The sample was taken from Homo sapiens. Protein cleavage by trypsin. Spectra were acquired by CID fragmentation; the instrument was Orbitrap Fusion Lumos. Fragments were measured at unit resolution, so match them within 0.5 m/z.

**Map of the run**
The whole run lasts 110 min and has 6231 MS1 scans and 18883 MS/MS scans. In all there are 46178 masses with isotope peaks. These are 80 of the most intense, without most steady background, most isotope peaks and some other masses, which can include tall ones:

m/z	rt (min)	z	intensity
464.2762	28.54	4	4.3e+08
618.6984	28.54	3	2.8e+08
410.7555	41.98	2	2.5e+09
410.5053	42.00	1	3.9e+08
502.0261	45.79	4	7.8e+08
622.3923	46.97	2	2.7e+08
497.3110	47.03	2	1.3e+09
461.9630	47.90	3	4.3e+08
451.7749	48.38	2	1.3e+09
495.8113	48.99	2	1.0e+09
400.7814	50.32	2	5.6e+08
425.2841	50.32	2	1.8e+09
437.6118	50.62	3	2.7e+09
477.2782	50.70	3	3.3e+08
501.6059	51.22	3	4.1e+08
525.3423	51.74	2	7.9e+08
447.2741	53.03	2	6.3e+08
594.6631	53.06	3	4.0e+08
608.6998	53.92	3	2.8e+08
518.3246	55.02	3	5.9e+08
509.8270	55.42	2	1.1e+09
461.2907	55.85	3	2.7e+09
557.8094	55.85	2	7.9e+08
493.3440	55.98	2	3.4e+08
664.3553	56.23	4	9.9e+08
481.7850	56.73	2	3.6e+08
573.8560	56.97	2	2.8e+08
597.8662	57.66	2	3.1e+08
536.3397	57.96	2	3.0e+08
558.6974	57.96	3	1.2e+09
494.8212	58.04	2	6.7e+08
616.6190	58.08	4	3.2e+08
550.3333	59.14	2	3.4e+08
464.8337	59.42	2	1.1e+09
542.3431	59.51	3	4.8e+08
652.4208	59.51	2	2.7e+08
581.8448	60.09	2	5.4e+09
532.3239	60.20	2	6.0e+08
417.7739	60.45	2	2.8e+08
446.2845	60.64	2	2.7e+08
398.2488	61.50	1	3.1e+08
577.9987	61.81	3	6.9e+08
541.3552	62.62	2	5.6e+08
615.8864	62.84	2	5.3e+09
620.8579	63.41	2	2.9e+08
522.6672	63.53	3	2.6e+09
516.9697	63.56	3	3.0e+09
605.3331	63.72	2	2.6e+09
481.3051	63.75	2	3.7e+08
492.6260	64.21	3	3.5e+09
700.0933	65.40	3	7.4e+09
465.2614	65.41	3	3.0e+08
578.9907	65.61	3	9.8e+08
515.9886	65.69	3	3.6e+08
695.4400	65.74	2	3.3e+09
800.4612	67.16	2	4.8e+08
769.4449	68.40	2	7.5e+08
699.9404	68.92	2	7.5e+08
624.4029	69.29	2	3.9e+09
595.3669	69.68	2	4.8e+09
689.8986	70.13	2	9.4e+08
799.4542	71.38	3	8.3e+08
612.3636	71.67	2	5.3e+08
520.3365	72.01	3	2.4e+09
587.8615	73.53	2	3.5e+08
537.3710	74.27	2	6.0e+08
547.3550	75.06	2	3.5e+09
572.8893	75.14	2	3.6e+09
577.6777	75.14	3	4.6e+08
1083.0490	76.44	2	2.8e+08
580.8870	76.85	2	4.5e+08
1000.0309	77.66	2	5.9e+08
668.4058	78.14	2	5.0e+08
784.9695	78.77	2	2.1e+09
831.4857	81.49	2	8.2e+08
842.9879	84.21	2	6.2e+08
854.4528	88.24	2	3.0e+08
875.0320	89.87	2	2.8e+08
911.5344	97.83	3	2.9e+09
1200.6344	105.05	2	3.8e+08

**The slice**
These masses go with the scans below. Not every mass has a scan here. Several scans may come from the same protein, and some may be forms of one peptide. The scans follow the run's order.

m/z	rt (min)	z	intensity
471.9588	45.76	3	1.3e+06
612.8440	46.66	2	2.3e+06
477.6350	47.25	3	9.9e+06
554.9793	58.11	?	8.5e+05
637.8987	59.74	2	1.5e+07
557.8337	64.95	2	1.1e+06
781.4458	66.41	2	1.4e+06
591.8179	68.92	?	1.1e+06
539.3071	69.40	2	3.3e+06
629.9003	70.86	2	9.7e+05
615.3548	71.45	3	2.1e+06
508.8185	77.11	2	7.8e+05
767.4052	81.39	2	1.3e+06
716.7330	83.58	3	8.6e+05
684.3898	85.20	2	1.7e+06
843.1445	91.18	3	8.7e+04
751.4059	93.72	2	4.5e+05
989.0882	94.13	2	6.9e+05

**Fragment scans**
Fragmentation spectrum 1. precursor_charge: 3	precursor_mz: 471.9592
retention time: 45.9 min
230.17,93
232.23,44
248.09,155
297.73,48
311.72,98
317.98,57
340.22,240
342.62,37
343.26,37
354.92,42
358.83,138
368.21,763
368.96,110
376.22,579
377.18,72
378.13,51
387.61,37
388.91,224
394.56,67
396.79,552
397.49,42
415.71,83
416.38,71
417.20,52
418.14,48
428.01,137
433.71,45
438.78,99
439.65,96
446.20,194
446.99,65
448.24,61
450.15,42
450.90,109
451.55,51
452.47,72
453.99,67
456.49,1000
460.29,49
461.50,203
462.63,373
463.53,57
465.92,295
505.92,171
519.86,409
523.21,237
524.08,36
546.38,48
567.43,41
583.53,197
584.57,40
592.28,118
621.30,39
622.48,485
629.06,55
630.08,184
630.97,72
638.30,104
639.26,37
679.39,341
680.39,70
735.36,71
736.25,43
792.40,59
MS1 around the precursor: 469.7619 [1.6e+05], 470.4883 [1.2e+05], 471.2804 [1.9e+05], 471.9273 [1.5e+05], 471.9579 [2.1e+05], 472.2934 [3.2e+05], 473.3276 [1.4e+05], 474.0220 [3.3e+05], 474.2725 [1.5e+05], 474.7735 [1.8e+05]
Rank 1: (+229.16)-HGVVGPYVK(+229.16) (0.99)
Ion assignments:
mz,ion
376.22,y1
638.30,y3
735.36,y4
368.21,y4^2
792.40,y5
396.79,y5^2
446.20,y6^2
523.21,b3
622.48,b4
311.72,b4^2
679.39,b5
340.22,b5^2
388.91,b6^2
519.86,b8^2
461.50,b7-H2O^2
465.92,p-H2O^3
377.18,y1 iso1
524.08,b3 iso1
639.26,y3 iso1
680.39,b5 iso1
736.25,y4 iso1

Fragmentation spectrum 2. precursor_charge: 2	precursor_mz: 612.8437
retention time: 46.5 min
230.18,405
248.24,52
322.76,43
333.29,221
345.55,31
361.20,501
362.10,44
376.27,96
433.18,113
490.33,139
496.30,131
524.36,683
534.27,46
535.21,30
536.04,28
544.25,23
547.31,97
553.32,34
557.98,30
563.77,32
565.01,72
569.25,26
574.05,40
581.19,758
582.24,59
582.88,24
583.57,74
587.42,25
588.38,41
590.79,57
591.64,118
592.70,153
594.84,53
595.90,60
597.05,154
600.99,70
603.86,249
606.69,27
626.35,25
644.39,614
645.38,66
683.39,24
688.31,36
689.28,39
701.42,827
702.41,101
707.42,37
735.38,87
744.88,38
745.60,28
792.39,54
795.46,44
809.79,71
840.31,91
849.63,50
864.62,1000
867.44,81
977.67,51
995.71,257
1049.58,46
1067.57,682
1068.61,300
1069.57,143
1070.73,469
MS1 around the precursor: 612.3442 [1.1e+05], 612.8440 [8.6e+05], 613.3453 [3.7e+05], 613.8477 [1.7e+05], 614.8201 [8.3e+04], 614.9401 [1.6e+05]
Rank 1: (+229.16)-MYGPGGGK(+229.16) (0.99)
Ion assignments:
mz,ion
376.27,y1
490.33,y3
547.31,y4
644.39,y5
322.76,y5^2
701.42,y6
864.62,y7
361.20,b1
524.36,b2
581.19,b3
735.38,b5
792.39,b6
626.35,y5-H2O
683.39,y6-H2O
333.29,a1
496.30,a2
553.32,a3
707.42,a5
433.18,y2 or y7^2
603.86,p-H2O^2
362.10,b1 iso1
582.24,b3 iso1
645.38,y5 iso1
702.41,y6 iso1

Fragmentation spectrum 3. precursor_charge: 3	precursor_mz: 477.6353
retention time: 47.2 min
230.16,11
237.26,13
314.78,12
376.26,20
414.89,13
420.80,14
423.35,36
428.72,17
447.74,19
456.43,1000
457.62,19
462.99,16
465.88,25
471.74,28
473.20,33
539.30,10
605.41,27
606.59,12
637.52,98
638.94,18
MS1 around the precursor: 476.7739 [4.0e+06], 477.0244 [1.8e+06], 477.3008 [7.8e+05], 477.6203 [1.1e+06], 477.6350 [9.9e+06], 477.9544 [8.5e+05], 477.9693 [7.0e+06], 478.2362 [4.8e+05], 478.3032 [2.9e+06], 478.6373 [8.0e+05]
Rank 1: (+229.16)-RIQAM(+15.99)IPK(+229.16) (0.90)
Ion assignments:
mz,ion
376.26,y1
473.20,y2
423.35,b5^2
456.43,y2-NH3
471.74,p-H2O^3
457.62,y2-NH3 iso1

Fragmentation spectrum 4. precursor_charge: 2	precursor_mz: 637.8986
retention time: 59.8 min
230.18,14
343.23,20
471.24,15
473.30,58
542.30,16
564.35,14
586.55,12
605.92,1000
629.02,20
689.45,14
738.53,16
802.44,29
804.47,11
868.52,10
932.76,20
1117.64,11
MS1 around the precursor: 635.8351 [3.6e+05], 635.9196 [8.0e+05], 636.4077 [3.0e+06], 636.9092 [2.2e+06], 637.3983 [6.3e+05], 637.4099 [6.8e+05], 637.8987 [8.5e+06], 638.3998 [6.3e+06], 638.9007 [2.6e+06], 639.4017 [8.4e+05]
Rank 1: (+229.16)-IQAM(+15.99)IPK(+229.16) (0.90)
Ion assignments:
mz,ion
473.30,y2
343.23,b1
471.24,b2
542.30,b3
689.45,b4
802.44,b5
629.02,p-H2O^2

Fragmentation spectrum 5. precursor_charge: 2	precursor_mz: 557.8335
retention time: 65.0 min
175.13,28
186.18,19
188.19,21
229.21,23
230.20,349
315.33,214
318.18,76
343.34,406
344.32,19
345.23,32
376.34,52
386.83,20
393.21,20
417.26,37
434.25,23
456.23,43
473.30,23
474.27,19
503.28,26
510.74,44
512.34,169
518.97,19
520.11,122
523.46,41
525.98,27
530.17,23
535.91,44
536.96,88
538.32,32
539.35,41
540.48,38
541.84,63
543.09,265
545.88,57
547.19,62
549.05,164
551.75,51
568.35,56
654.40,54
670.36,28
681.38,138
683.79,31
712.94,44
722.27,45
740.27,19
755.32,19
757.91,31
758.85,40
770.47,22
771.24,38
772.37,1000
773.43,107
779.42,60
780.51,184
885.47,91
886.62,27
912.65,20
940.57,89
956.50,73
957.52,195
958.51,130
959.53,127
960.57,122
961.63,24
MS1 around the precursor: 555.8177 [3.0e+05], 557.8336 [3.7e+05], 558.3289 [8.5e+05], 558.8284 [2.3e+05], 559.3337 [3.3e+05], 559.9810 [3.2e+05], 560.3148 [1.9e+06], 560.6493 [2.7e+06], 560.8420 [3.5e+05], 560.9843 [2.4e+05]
Rank 1: (+229.16)-LPQLVC(+57.02)R (0.95)
Ion assignments:
mz,ion
175.13,y1
434.25,y3
547.19,y4
772.37,y6
386.83,y6^2
343.34,b1
568.35,b3
681.38,b4
780.51,b5
940.57,b6
318.18,y2-NH3
417.26,y3-NH3
530.17,y4-NH3
755.32,y6-NH3
315.33,a1
549.05,p-H2O^2
773.43,y6 iso1

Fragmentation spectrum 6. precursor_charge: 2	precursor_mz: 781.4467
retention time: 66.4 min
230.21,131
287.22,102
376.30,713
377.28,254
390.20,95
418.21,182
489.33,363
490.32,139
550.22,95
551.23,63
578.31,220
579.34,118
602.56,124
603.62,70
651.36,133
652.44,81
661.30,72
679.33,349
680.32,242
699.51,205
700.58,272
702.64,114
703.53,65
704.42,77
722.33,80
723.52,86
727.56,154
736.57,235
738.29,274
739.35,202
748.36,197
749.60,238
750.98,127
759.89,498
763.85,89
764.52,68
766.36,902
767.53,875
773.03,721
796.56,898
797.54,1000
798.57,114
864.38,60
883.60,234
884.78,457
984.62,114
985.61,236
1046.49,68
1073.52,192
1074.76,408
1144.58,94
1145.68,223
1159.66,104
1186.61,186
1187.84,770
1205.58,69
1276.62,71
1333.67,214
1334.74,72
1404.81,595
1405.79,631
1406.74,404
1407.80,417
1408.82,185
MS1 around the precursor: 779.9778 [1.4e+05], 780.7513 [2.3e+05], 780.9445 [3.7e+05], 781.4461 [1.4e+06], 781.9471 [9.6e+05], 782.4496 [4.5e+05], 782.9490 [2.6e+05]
Rank 1: (+229.16)-GMC(+57.02)TSPPLIK(+229.16) (0.99)
Ion assignments:
mz,ion
376.30,y1
489.33,y2
602.56,y3
699.51,y4
796.56,y5
883.60,y6
984.62,y7
1144.58,y8
287.22,b1
418.21,b2
578.31,b3
679.33,b4
766.36,b5
1073.52,b8
1186.61,b9
661.30,b4-H2O
748.36,b5-H2O
390.20,a2
550.22,a3
651.36,a4
377.28,y1 iso1
490.32,y2 iso1

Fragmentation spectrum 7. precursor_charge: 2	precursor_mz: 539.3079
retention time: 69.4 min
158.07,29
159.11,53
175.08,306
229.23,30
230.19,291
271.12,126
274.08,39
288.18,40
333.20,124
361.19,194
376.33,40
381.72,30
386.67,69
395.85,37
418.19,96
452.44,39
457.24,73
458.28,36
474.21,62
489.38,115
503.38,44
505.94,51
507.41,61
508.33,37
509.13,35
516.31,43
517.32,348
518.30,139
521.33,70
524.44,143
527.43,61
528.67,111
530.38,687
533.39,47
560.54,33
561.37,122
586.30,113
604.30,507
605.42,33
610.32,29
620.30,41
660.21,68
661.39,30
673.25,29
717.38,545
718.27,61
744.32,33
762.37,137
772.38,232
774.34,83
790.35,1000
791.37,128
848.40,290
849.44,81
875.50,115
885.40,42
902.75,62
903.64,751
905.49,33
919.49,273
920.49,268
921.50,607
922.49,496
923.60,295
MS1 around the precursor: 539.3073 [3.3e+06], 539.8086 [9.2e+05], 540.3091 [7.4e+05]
Rank 1: (+229.16)-MGVSWIR (0.99)
Ion assignments:
mz,ion
175.08,y1
288.18,y2
474.21,y3
561.37,y4
717.38,y6
361.19,b1
418.19,b2
517.32,b3
604.30,b4
790.35,b5
903.64,b6
158.07,y1-NH3
271.12,y2-NH3
457.24,y3-NH3
586.30,b4-H2O
772.38,b5-H2O
885.40,b6-H2O
333.20,a1
489.38,a3
762.37,a5
875.50,a6
530.38,p-H2O^2
159.11,imm(W)
518.30,b3 iso1
605.42,b4 iso1
718.27,y6 iso1
791.37,b5 iso1

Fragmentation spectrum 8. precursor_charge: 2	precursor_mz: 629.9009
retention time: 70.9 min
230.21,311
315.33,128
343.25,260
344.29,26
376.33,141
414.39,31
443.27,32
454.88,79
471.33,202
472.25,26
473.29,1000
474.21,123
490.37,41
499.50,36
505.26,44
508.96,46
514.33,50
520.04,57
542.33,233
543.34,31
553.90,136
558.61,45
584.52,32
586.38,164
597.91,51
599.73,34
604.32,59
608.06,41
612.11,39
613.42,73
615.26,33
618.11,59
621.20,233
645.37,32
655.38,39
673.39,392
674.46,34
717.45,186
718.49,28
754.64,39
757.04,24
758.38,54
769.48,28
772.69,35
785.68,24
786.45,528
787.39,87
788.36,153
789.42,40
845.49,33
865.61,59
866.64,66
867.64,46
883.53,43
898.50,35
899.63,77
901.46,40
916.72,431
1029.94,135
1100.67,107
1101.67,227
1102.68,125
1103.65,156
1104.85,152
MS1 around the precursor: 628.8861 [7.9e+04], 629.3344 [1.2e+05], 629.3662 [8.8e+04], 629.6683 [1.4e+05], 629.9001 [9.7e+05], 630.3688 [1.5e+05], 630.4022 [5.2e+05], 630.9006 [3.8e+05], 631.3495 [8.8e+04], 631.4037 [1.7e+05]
Against scan 4, the neutral mass is about 16.00 Da lighter. Recurring here: that scan's b1, b2, b3 and y2. Moved by the same mass: scan 4's b4 to 673.39, b5 to 786.45.
Rank 1: (+229.16)-IQAMIPK(+229.16) (0.99)
Ion assignments:
mz,ion
376.33,y1
473.29,y2
586.38,y3
717.45,y4
788.36,y5
916.72,y6
343.25,b1
471.33,b2
542.33,b3
673.39,b4
786.45,b5
883.53,b6
898.50,y6-H2O
655.38,b4-H2O
769.48,b5-NH3
315.33,a1
443.27,a2
514.33,a3
645.37,a4
621.20,p-H2O^2
472.25,b2 iso1
474.21,y2 iso1
543.34,b3 iso1
674.46,b4 iso1
718.49,y4 iso1
787.39,b5 iso1
789.42,y5 iso1

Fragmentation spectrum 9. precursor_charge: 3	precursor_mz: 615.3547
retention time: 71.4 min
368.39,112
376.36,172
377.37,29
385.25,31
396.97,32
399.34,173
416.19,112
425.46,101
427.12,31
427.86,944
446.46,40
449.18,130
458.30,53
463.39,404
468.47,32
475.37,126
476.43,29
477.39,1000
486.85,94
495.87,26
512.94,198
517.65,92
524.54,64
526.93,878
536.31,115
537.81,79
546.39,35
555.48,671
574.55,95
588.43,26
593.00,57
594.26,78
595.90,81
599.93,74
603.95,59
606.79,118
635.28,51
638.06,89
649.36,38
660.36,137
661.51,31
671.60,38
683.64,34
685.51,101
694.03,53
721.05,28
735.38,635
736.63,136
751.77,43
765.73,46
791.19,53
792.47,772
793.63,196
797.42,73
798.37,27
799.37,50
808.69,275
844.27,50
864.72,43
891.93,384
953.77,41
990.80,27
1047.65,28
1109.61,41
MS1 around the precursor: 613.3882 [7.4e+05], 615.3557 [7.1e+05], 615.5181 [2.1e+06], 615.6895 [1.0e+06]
Relative to scan 1, this peptide measures about 430.19 Da heavier. Recurring here: that scan's y1, y4, y4^2, y5 and y6^2. Moved by the same mass, divided by the ion's charge: scan 1's b4^2 to 526.93 (b8^2 here), b5 to 1109.61 (b9 here), b5^2 to 555.48 (b9^2 here), b6^2 to 603.95 (b10^2 here).
Rank 1: (+229.16)-IDAMHGVVGPYVK(+229.16) (0.99)
Ion assignments:
mz,ion
376.36,y1
475.37,y2
735.38,y4
368.39,y4^2
792.47,y5
446.46,y6^2
495.87,y7^2
1047.65,y8
524.54,y8^2
593.00,y9^2
694.03,y11^2
463.39,y11^3
660.36,b4
797.42,b5
399.34,b5^2
427.86,b6^2
477.39,b7^2
526.93,b8^2
1109.61,b9
555.48,b9^2
603.95,b10^2
685.51,b11^2
377.37,y1 iso1
476.43,y2 iso1
661.51,b4 iso1
793.63,y5 iso1
798.37,b5 iso1

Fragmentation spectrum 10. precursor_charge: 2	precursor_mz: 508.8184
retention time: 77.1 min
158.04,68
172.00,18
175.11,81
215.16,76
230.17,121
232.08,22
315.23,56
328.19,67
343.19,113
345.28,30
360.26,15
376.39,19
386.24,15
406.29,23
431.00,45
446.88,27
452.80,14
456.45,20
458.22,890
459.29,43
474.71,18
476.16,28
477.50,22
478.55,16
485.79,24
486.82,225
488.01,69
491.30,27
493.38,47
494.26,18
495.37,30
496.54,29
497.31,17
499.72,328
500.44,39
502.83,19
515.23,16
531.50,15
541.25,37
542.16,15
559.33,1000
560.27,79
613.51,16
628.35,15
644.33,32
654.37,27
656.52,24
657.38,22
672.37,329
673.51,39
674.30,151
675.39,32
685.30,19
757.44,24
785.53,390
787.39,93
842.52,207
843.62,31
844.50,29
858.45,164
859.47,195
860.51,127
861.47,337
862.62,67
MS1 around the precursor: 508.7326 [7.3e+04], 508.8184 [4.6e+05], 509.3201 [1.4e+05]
Rank 1: (+229.16)-LDTLLGR (0.99)
Ion assignments:
mz,ion
175.11,y1
232.08,y2
345.28,y3
674.30,y6
343.19,b1
672.37,b4
785.53,b5
842.52,b6
158.04,y1-NH3
215.16,y2-NH3
328.19,y3-NH3
654.37,b4-H2O
315.23,a1
757.44,a5
458.22,b2 or y4
559.33,y5 or b3
499.72,p-H2O^2
673.51,b4 iso1
675.39,y6 iso1
843.62,b6 iso1

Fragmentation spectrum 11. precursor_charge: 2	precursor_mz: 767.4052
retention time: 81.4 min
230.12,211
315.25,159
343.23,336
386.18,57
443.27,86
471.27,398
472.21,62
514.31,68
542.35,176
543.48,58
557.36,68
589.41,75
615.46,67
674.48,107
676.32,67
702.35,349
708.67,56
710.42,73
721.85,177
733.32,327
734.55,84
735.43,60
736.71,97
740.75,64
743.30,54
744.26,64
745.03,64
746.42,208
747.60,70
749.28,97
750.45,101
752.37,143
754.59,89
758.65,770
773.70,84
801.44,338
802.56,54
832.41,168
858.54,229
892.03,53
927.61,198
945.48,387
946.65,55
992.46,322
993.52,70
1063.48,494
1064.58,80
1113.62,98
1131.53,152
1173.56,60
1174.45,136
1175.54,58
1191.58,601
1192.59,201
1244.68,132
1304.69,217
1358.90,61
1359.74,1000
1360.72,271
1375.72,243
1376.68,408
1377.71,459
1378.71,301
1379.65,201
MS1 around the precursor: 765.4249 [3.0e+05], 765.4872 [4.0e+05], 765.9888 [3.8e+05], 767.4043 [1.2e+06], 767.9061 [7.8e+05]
Rank 1: (+229.16)-LQAC(+57.02)VGSWLDR (0.99)
Ion assignments:
mz,ion
589.41,y4
676.32,y5
733.32,y6
832.41,y7
992.46,y8
1063.48,y9
1191.58,y10
343.23,b1
471.27,b2
542.35,b3
702.35,b4
801.44,b5
858.54,b6
945.48,b7
1131.53,b8
1244.68,b9
1359.74,b10
386.18,y3-NH3
1173.56,y10-H2O
1174.45,y10-NH3
1113.62,b8-H2O
315.25,a1
443.27,a2
514.31,a3
674.48,a4
758.65,p-H2O^2
472.21,b2 iso1
543.48,b3 iso1
802.56,b5 iso1
946.65,b7 iso1
993.52,y8 iso1
1064.58,y9 iso1
1175.54,y10-NH3 iso1
1192.59,y10 iso1
1360.72,b10 iso1

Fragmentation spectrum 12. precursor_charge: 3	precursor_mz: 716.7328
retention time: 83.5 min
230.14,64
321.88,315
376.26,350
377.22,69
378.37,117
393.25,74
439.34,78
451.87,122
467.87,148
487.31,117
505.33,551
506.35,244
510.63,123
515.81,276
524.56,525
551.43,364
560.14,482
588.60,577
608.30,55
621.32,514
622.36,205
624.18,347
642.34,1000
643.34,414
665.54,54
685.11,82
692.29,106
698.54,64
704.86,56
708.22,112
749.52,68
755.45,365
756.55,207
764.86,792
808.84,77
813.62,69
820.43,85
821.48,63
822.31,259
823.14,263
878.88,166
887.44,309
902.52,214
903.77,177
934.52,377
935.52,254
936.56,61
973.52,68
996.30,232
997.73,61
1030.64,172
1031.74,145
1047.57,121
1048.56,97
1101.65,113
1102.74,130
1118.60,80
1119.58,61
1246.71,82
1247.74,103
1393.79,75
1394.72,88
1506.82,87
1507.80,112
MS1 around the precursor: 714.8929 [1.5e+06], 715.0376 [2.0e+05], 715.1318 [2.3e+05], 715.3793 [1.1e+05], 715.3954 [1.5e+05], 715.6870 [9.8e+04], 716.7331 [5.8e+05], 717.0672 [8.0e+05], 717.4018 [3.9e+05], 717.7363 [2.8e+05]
Rank 1: (+229.16)-YLN(+0.98)AGAGGIAGAFIHEK(+229.16) (0.95)
Ion assignments:
mz,ion
376.26,y1
505.33,y2
642.34,y3
321.88,y3^2
755.45,y4
378.37,y4^2
902.52,y5
451.87,y5^2
973.52,y6
1030.64,y7
1101.65,y8
551.43,y8^2
608.30,y9^2
764.86,y14^2
393.25,b1
621.32,b3
692.29,b4
749.52,b5
820.43,b6
439.34,b7^2
934.52,b8
467.87,b8^2
1047.57,b9
524.56,b9^2
1118.60,b10
560.14,b10^2
588.60,b11^2
1246.71,b12
624.18,b12^2
1393.79,b13
1506.82,b14
887.44,b16^2
487.31,y2-H2O or y6^2
822.31,b15^2 or y15^2
377.22,y1 iso1
622.36,b3 iso1
643.34,y3 iso1
756.55,y4 iso1
935.52,b8 iso1
1048.56,b9 iso1
1119.58,b10 iso1

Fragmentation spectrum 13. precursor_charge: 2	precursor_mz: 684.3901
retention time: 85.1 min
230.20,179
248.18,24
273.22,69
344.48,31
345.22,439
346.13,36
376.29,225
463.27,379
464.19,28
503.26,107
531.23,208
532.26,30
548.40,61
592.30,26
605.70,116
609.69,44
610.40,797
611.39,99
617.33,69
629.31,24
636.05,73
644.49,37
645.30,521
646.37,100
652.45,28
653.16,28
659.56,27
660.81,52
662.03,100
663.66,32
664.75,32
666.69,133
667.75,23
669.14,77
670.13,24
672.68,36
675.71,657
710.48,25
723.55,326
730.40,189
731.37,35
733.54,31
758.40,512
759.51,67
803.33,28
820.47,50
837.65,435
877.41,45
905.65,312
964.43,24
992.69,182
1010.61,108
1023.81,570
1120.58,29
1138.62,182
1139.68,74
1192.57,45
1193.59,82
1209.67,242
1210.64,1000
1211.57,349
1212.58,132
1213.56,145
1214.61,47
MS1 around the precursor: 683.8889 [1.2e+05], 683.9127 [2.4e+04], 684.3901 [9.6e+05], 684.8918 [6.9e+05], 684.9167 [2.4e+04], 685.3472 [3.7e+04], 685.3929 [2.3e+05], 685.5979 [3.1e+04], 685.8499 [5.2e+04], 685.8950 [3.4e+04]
Rank 1: (+229.16)-DWNIFSK(+229.16) (0.99)
Ion assignments:
mz,ion
376.29,y1
463.27,y2
610.40,y3
723.55,y4
837.65,y5
1023.81,y6
345.22,b1
531.23,b2
645.30,b3
758.40,b4
905.65,b5
992.69,b6
592.30,y3-H2O
820.47,y5-NH3
503.26,a2
617.33,a3
730.40,a4
675.71,p-H2O^2
464.19,y2 iso1
532.26,b2 iso1
611.39,y3 iso1
646.37,b3 iso1
759.51,b4 iso1

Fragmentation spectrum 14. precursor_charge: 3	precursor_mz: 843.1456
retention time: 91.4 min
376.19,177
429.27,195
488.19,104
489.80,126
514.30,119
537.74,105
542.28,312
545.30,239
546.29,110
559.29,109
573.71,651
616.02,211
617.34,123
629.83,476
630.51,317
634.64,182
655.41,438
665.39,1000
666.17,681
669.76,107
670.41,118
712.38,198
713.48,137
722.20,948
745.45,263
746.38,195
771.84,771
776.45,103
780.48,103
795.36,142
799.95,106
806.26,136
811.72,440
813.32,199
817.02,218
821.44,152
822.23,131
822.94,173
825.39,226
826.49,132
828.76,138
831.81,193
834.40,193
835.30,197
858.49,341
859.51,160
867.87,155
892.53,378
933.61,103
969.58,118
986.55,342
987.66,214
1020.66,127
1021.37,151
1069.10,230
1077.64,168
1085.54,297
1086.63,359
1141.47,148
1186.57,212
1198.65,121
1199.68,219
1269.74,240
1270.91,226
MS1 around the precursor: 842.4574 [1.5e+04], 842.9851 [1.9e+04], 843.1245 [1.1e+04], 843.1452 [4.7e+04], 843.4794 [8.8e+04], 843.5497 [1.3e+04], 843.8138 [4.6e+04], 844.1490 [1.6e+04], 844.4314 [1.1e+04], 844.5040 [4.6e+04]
Rank 1: (+229.16)-FRDNTPNAIAIVQLQELSLR (0.99)
Ion assignments:
mz,ion
488.19,y4
617.34,y5
745.45,y6
858.49,y7
986.55,y8
1085.54,y9
1198.65,y10
1269.74,y11
537.74,b7^2
573.71,b8^2
629.83,b9^2
665.39,b10^2
722.20,b11^2
771.84,b12^2
1020.66,b16^2
859.51,y7 iso1
987.66,y8 iso1
1270.91,y11 iso1

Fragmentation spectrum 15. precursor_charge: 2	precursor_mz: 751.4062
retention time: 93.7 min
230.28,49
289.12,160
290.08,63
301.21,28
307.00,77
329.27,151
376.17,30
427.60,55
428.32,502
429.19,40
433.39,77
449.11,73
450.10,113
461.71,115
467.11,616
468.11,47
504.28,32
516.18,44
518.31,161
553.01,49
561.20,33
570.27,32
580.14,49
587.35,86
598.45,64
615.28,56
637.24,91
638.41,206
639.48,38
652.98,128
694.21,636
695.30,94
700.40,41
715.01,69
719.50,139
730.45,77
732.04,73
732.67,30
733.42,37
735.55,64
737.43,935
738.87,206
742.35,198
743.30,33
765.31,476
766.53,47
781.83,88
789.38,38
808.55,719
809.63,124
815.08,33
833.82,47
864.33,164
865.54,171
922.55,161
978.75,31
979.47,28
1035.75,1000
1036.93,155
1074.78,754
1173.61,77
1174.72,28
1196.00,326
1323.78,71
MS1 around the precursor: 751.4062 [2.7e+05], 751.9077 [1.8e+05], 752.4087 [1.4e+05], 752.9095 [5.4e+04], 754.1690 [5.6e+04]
Rank 1: (+229.16)-VVPLVAGGIC(+57.02)QC(+57.02) (0.99)
Ion assignments:
mz,ion
307.00,y2
467.11,y3
580.14,y4
637.24,y5
694.21,y6
765.31,y7
864.33,y8
1173.61,y11
329.27,b1
428.32,b2
638.41,b4
737.43,b5
808.55,b6
865.54,b7
922.55,b8
1035.75,b9
1323.78,b11
289.12,y2-H2O
449.11,y3-H2O
450.10,y3-NH3
719.50,b5-H2O
301.21,a1
742.35,p-H2O^2
429.19,b2 iso1
468.11,y3 iso1
639.48,b4 iso1
695.30,y6 iso1
809.63,b6 iso1
1036.93,b9 iso1
1174.72,y11 iso1

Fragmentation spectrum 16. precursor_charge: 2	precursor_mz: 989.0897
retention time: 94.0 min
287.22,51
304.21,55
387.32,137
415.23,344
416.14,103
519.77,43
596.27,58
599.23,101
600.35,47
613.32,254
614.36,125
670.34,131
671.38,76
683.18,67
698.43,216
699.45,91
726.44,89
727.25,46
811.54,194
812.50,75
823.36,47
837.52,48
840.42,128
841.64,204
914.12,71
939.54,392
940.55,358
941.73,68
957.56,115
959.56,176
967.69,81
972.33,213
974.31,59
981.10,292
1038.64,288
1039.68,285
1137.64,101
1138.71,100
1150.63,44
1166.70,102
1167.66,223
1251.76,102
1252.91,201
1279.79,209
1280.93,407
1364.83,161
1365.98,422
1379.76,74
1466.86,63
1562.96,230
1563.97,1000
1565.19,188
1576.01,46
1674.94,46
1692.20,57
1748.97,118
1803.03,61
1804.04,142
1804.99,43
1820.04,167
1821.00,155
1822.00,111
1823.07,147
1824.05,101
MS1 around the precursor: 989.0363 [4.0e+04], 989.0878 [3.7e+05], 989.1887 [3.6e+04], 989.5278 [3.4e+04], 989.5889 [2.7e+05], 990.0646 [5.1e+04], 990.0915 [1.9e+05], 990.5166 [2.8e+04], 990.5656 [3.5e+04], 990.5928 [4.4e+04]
Rank 1: (+229.16)-GQPSVLQVVNLPIVER (0.99)
Ion assignments:
mz,ion
304.21,y2
613.32,y5
726.44,y6
840.42,y7
519.77,y9^2
1166.70,y10
1279.79,y11
1562.96,y14
287.22,b1
415.23,b2
599.23,b4
698.43,b5
811.54,b6
1137.64,b9
1251.76,b10
1364.83,b11
1803.03,b15
596.27,y5-NH3
823.36,y7-NH3
387.32,a2
670.34,a5
939.54,y8 or b7
1038.64,y9 or b8
416.14,b2 iso1
600.35,b4 iso1
614.36,y5 iso1
699.45,b5 iso1
727.25,y6 iso1
812.50,b6 iso1

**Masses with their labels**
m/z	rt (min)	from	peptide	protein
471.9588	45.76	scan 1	(+229.16)-HGVVGPYVK(+229.16)	PGM1
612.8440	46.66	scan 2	(+229.16)-MYGPGGGK(+229.16)	ZG16B
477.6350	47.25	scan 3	(+229.16)-RIQAM(+15.99)IPK(+229.16)	SFTPB
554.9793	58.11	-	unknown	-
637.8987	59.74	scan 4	(+229.16)-IQAM(+15.99)IPK(+229.16)	SFTPB
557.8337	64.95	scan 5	(+229.16)-LPQLVC(+57.02)R	SFTPB
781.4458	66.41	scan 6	(+229.16)-GMC(+57.02)TSPPLIK(+229.16)	F13B
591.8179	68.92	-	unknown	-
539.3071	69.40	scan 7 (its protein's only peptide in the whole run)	(+229.16)-MGVSWIR	IGHV2-26 (rests on one peptide)
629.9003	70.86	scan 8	(+229.16)-IQAMIPK(+229.16)	SFTPB
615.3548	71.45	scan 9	(+229.16)-IDAMHGVVGPYVK(+229.16)	PGM1
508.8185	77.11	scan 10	(+229.16)-LDTLLGR	SFTPB
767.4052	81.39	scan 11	(+229.16)-LQAC(+57.02)VGSWLDR	SFTPB
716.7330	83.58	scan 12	(+229.16)-YLN(+0.98)AGAGGIAGAFIHEK(+229.16)	KYNU
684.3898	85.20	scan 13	(+229.16)-DWNIFSK(+229.16)	CSF1
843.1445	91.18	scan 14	(+229.16)-FRDNTPNAIAIVQLQELSLR	CSF1
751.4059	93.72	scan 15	(+229.16)-VVPLVAGGIC(+57.02)QC(+57.02)	SFTPB
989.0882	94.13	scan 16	(+229.16)-GQPSVLQVVNLPIVER	F2

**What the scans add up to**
- Scans 1 and 9: 2 peptides of Phosphoglucomutase-1 (PGM1, P36871). These scans cover residues 222-234 of its 562 residues.
- Scans 3, 4, 5, 8, 10, 11 and 15: 6 peptides of Pulmonary surfactant-associated protein B (SFTPB, P07988). These scans cover residues 217-224, 237-248, 258-264, 266-272 and 322-332 of its 381 residues.
- Scans 13 and 14: 2 peptides of Macrophage colony-stimulating factor 1 (CSF1, P09603). These scans cover residues 99-118 and 163-169 of its 554 residues.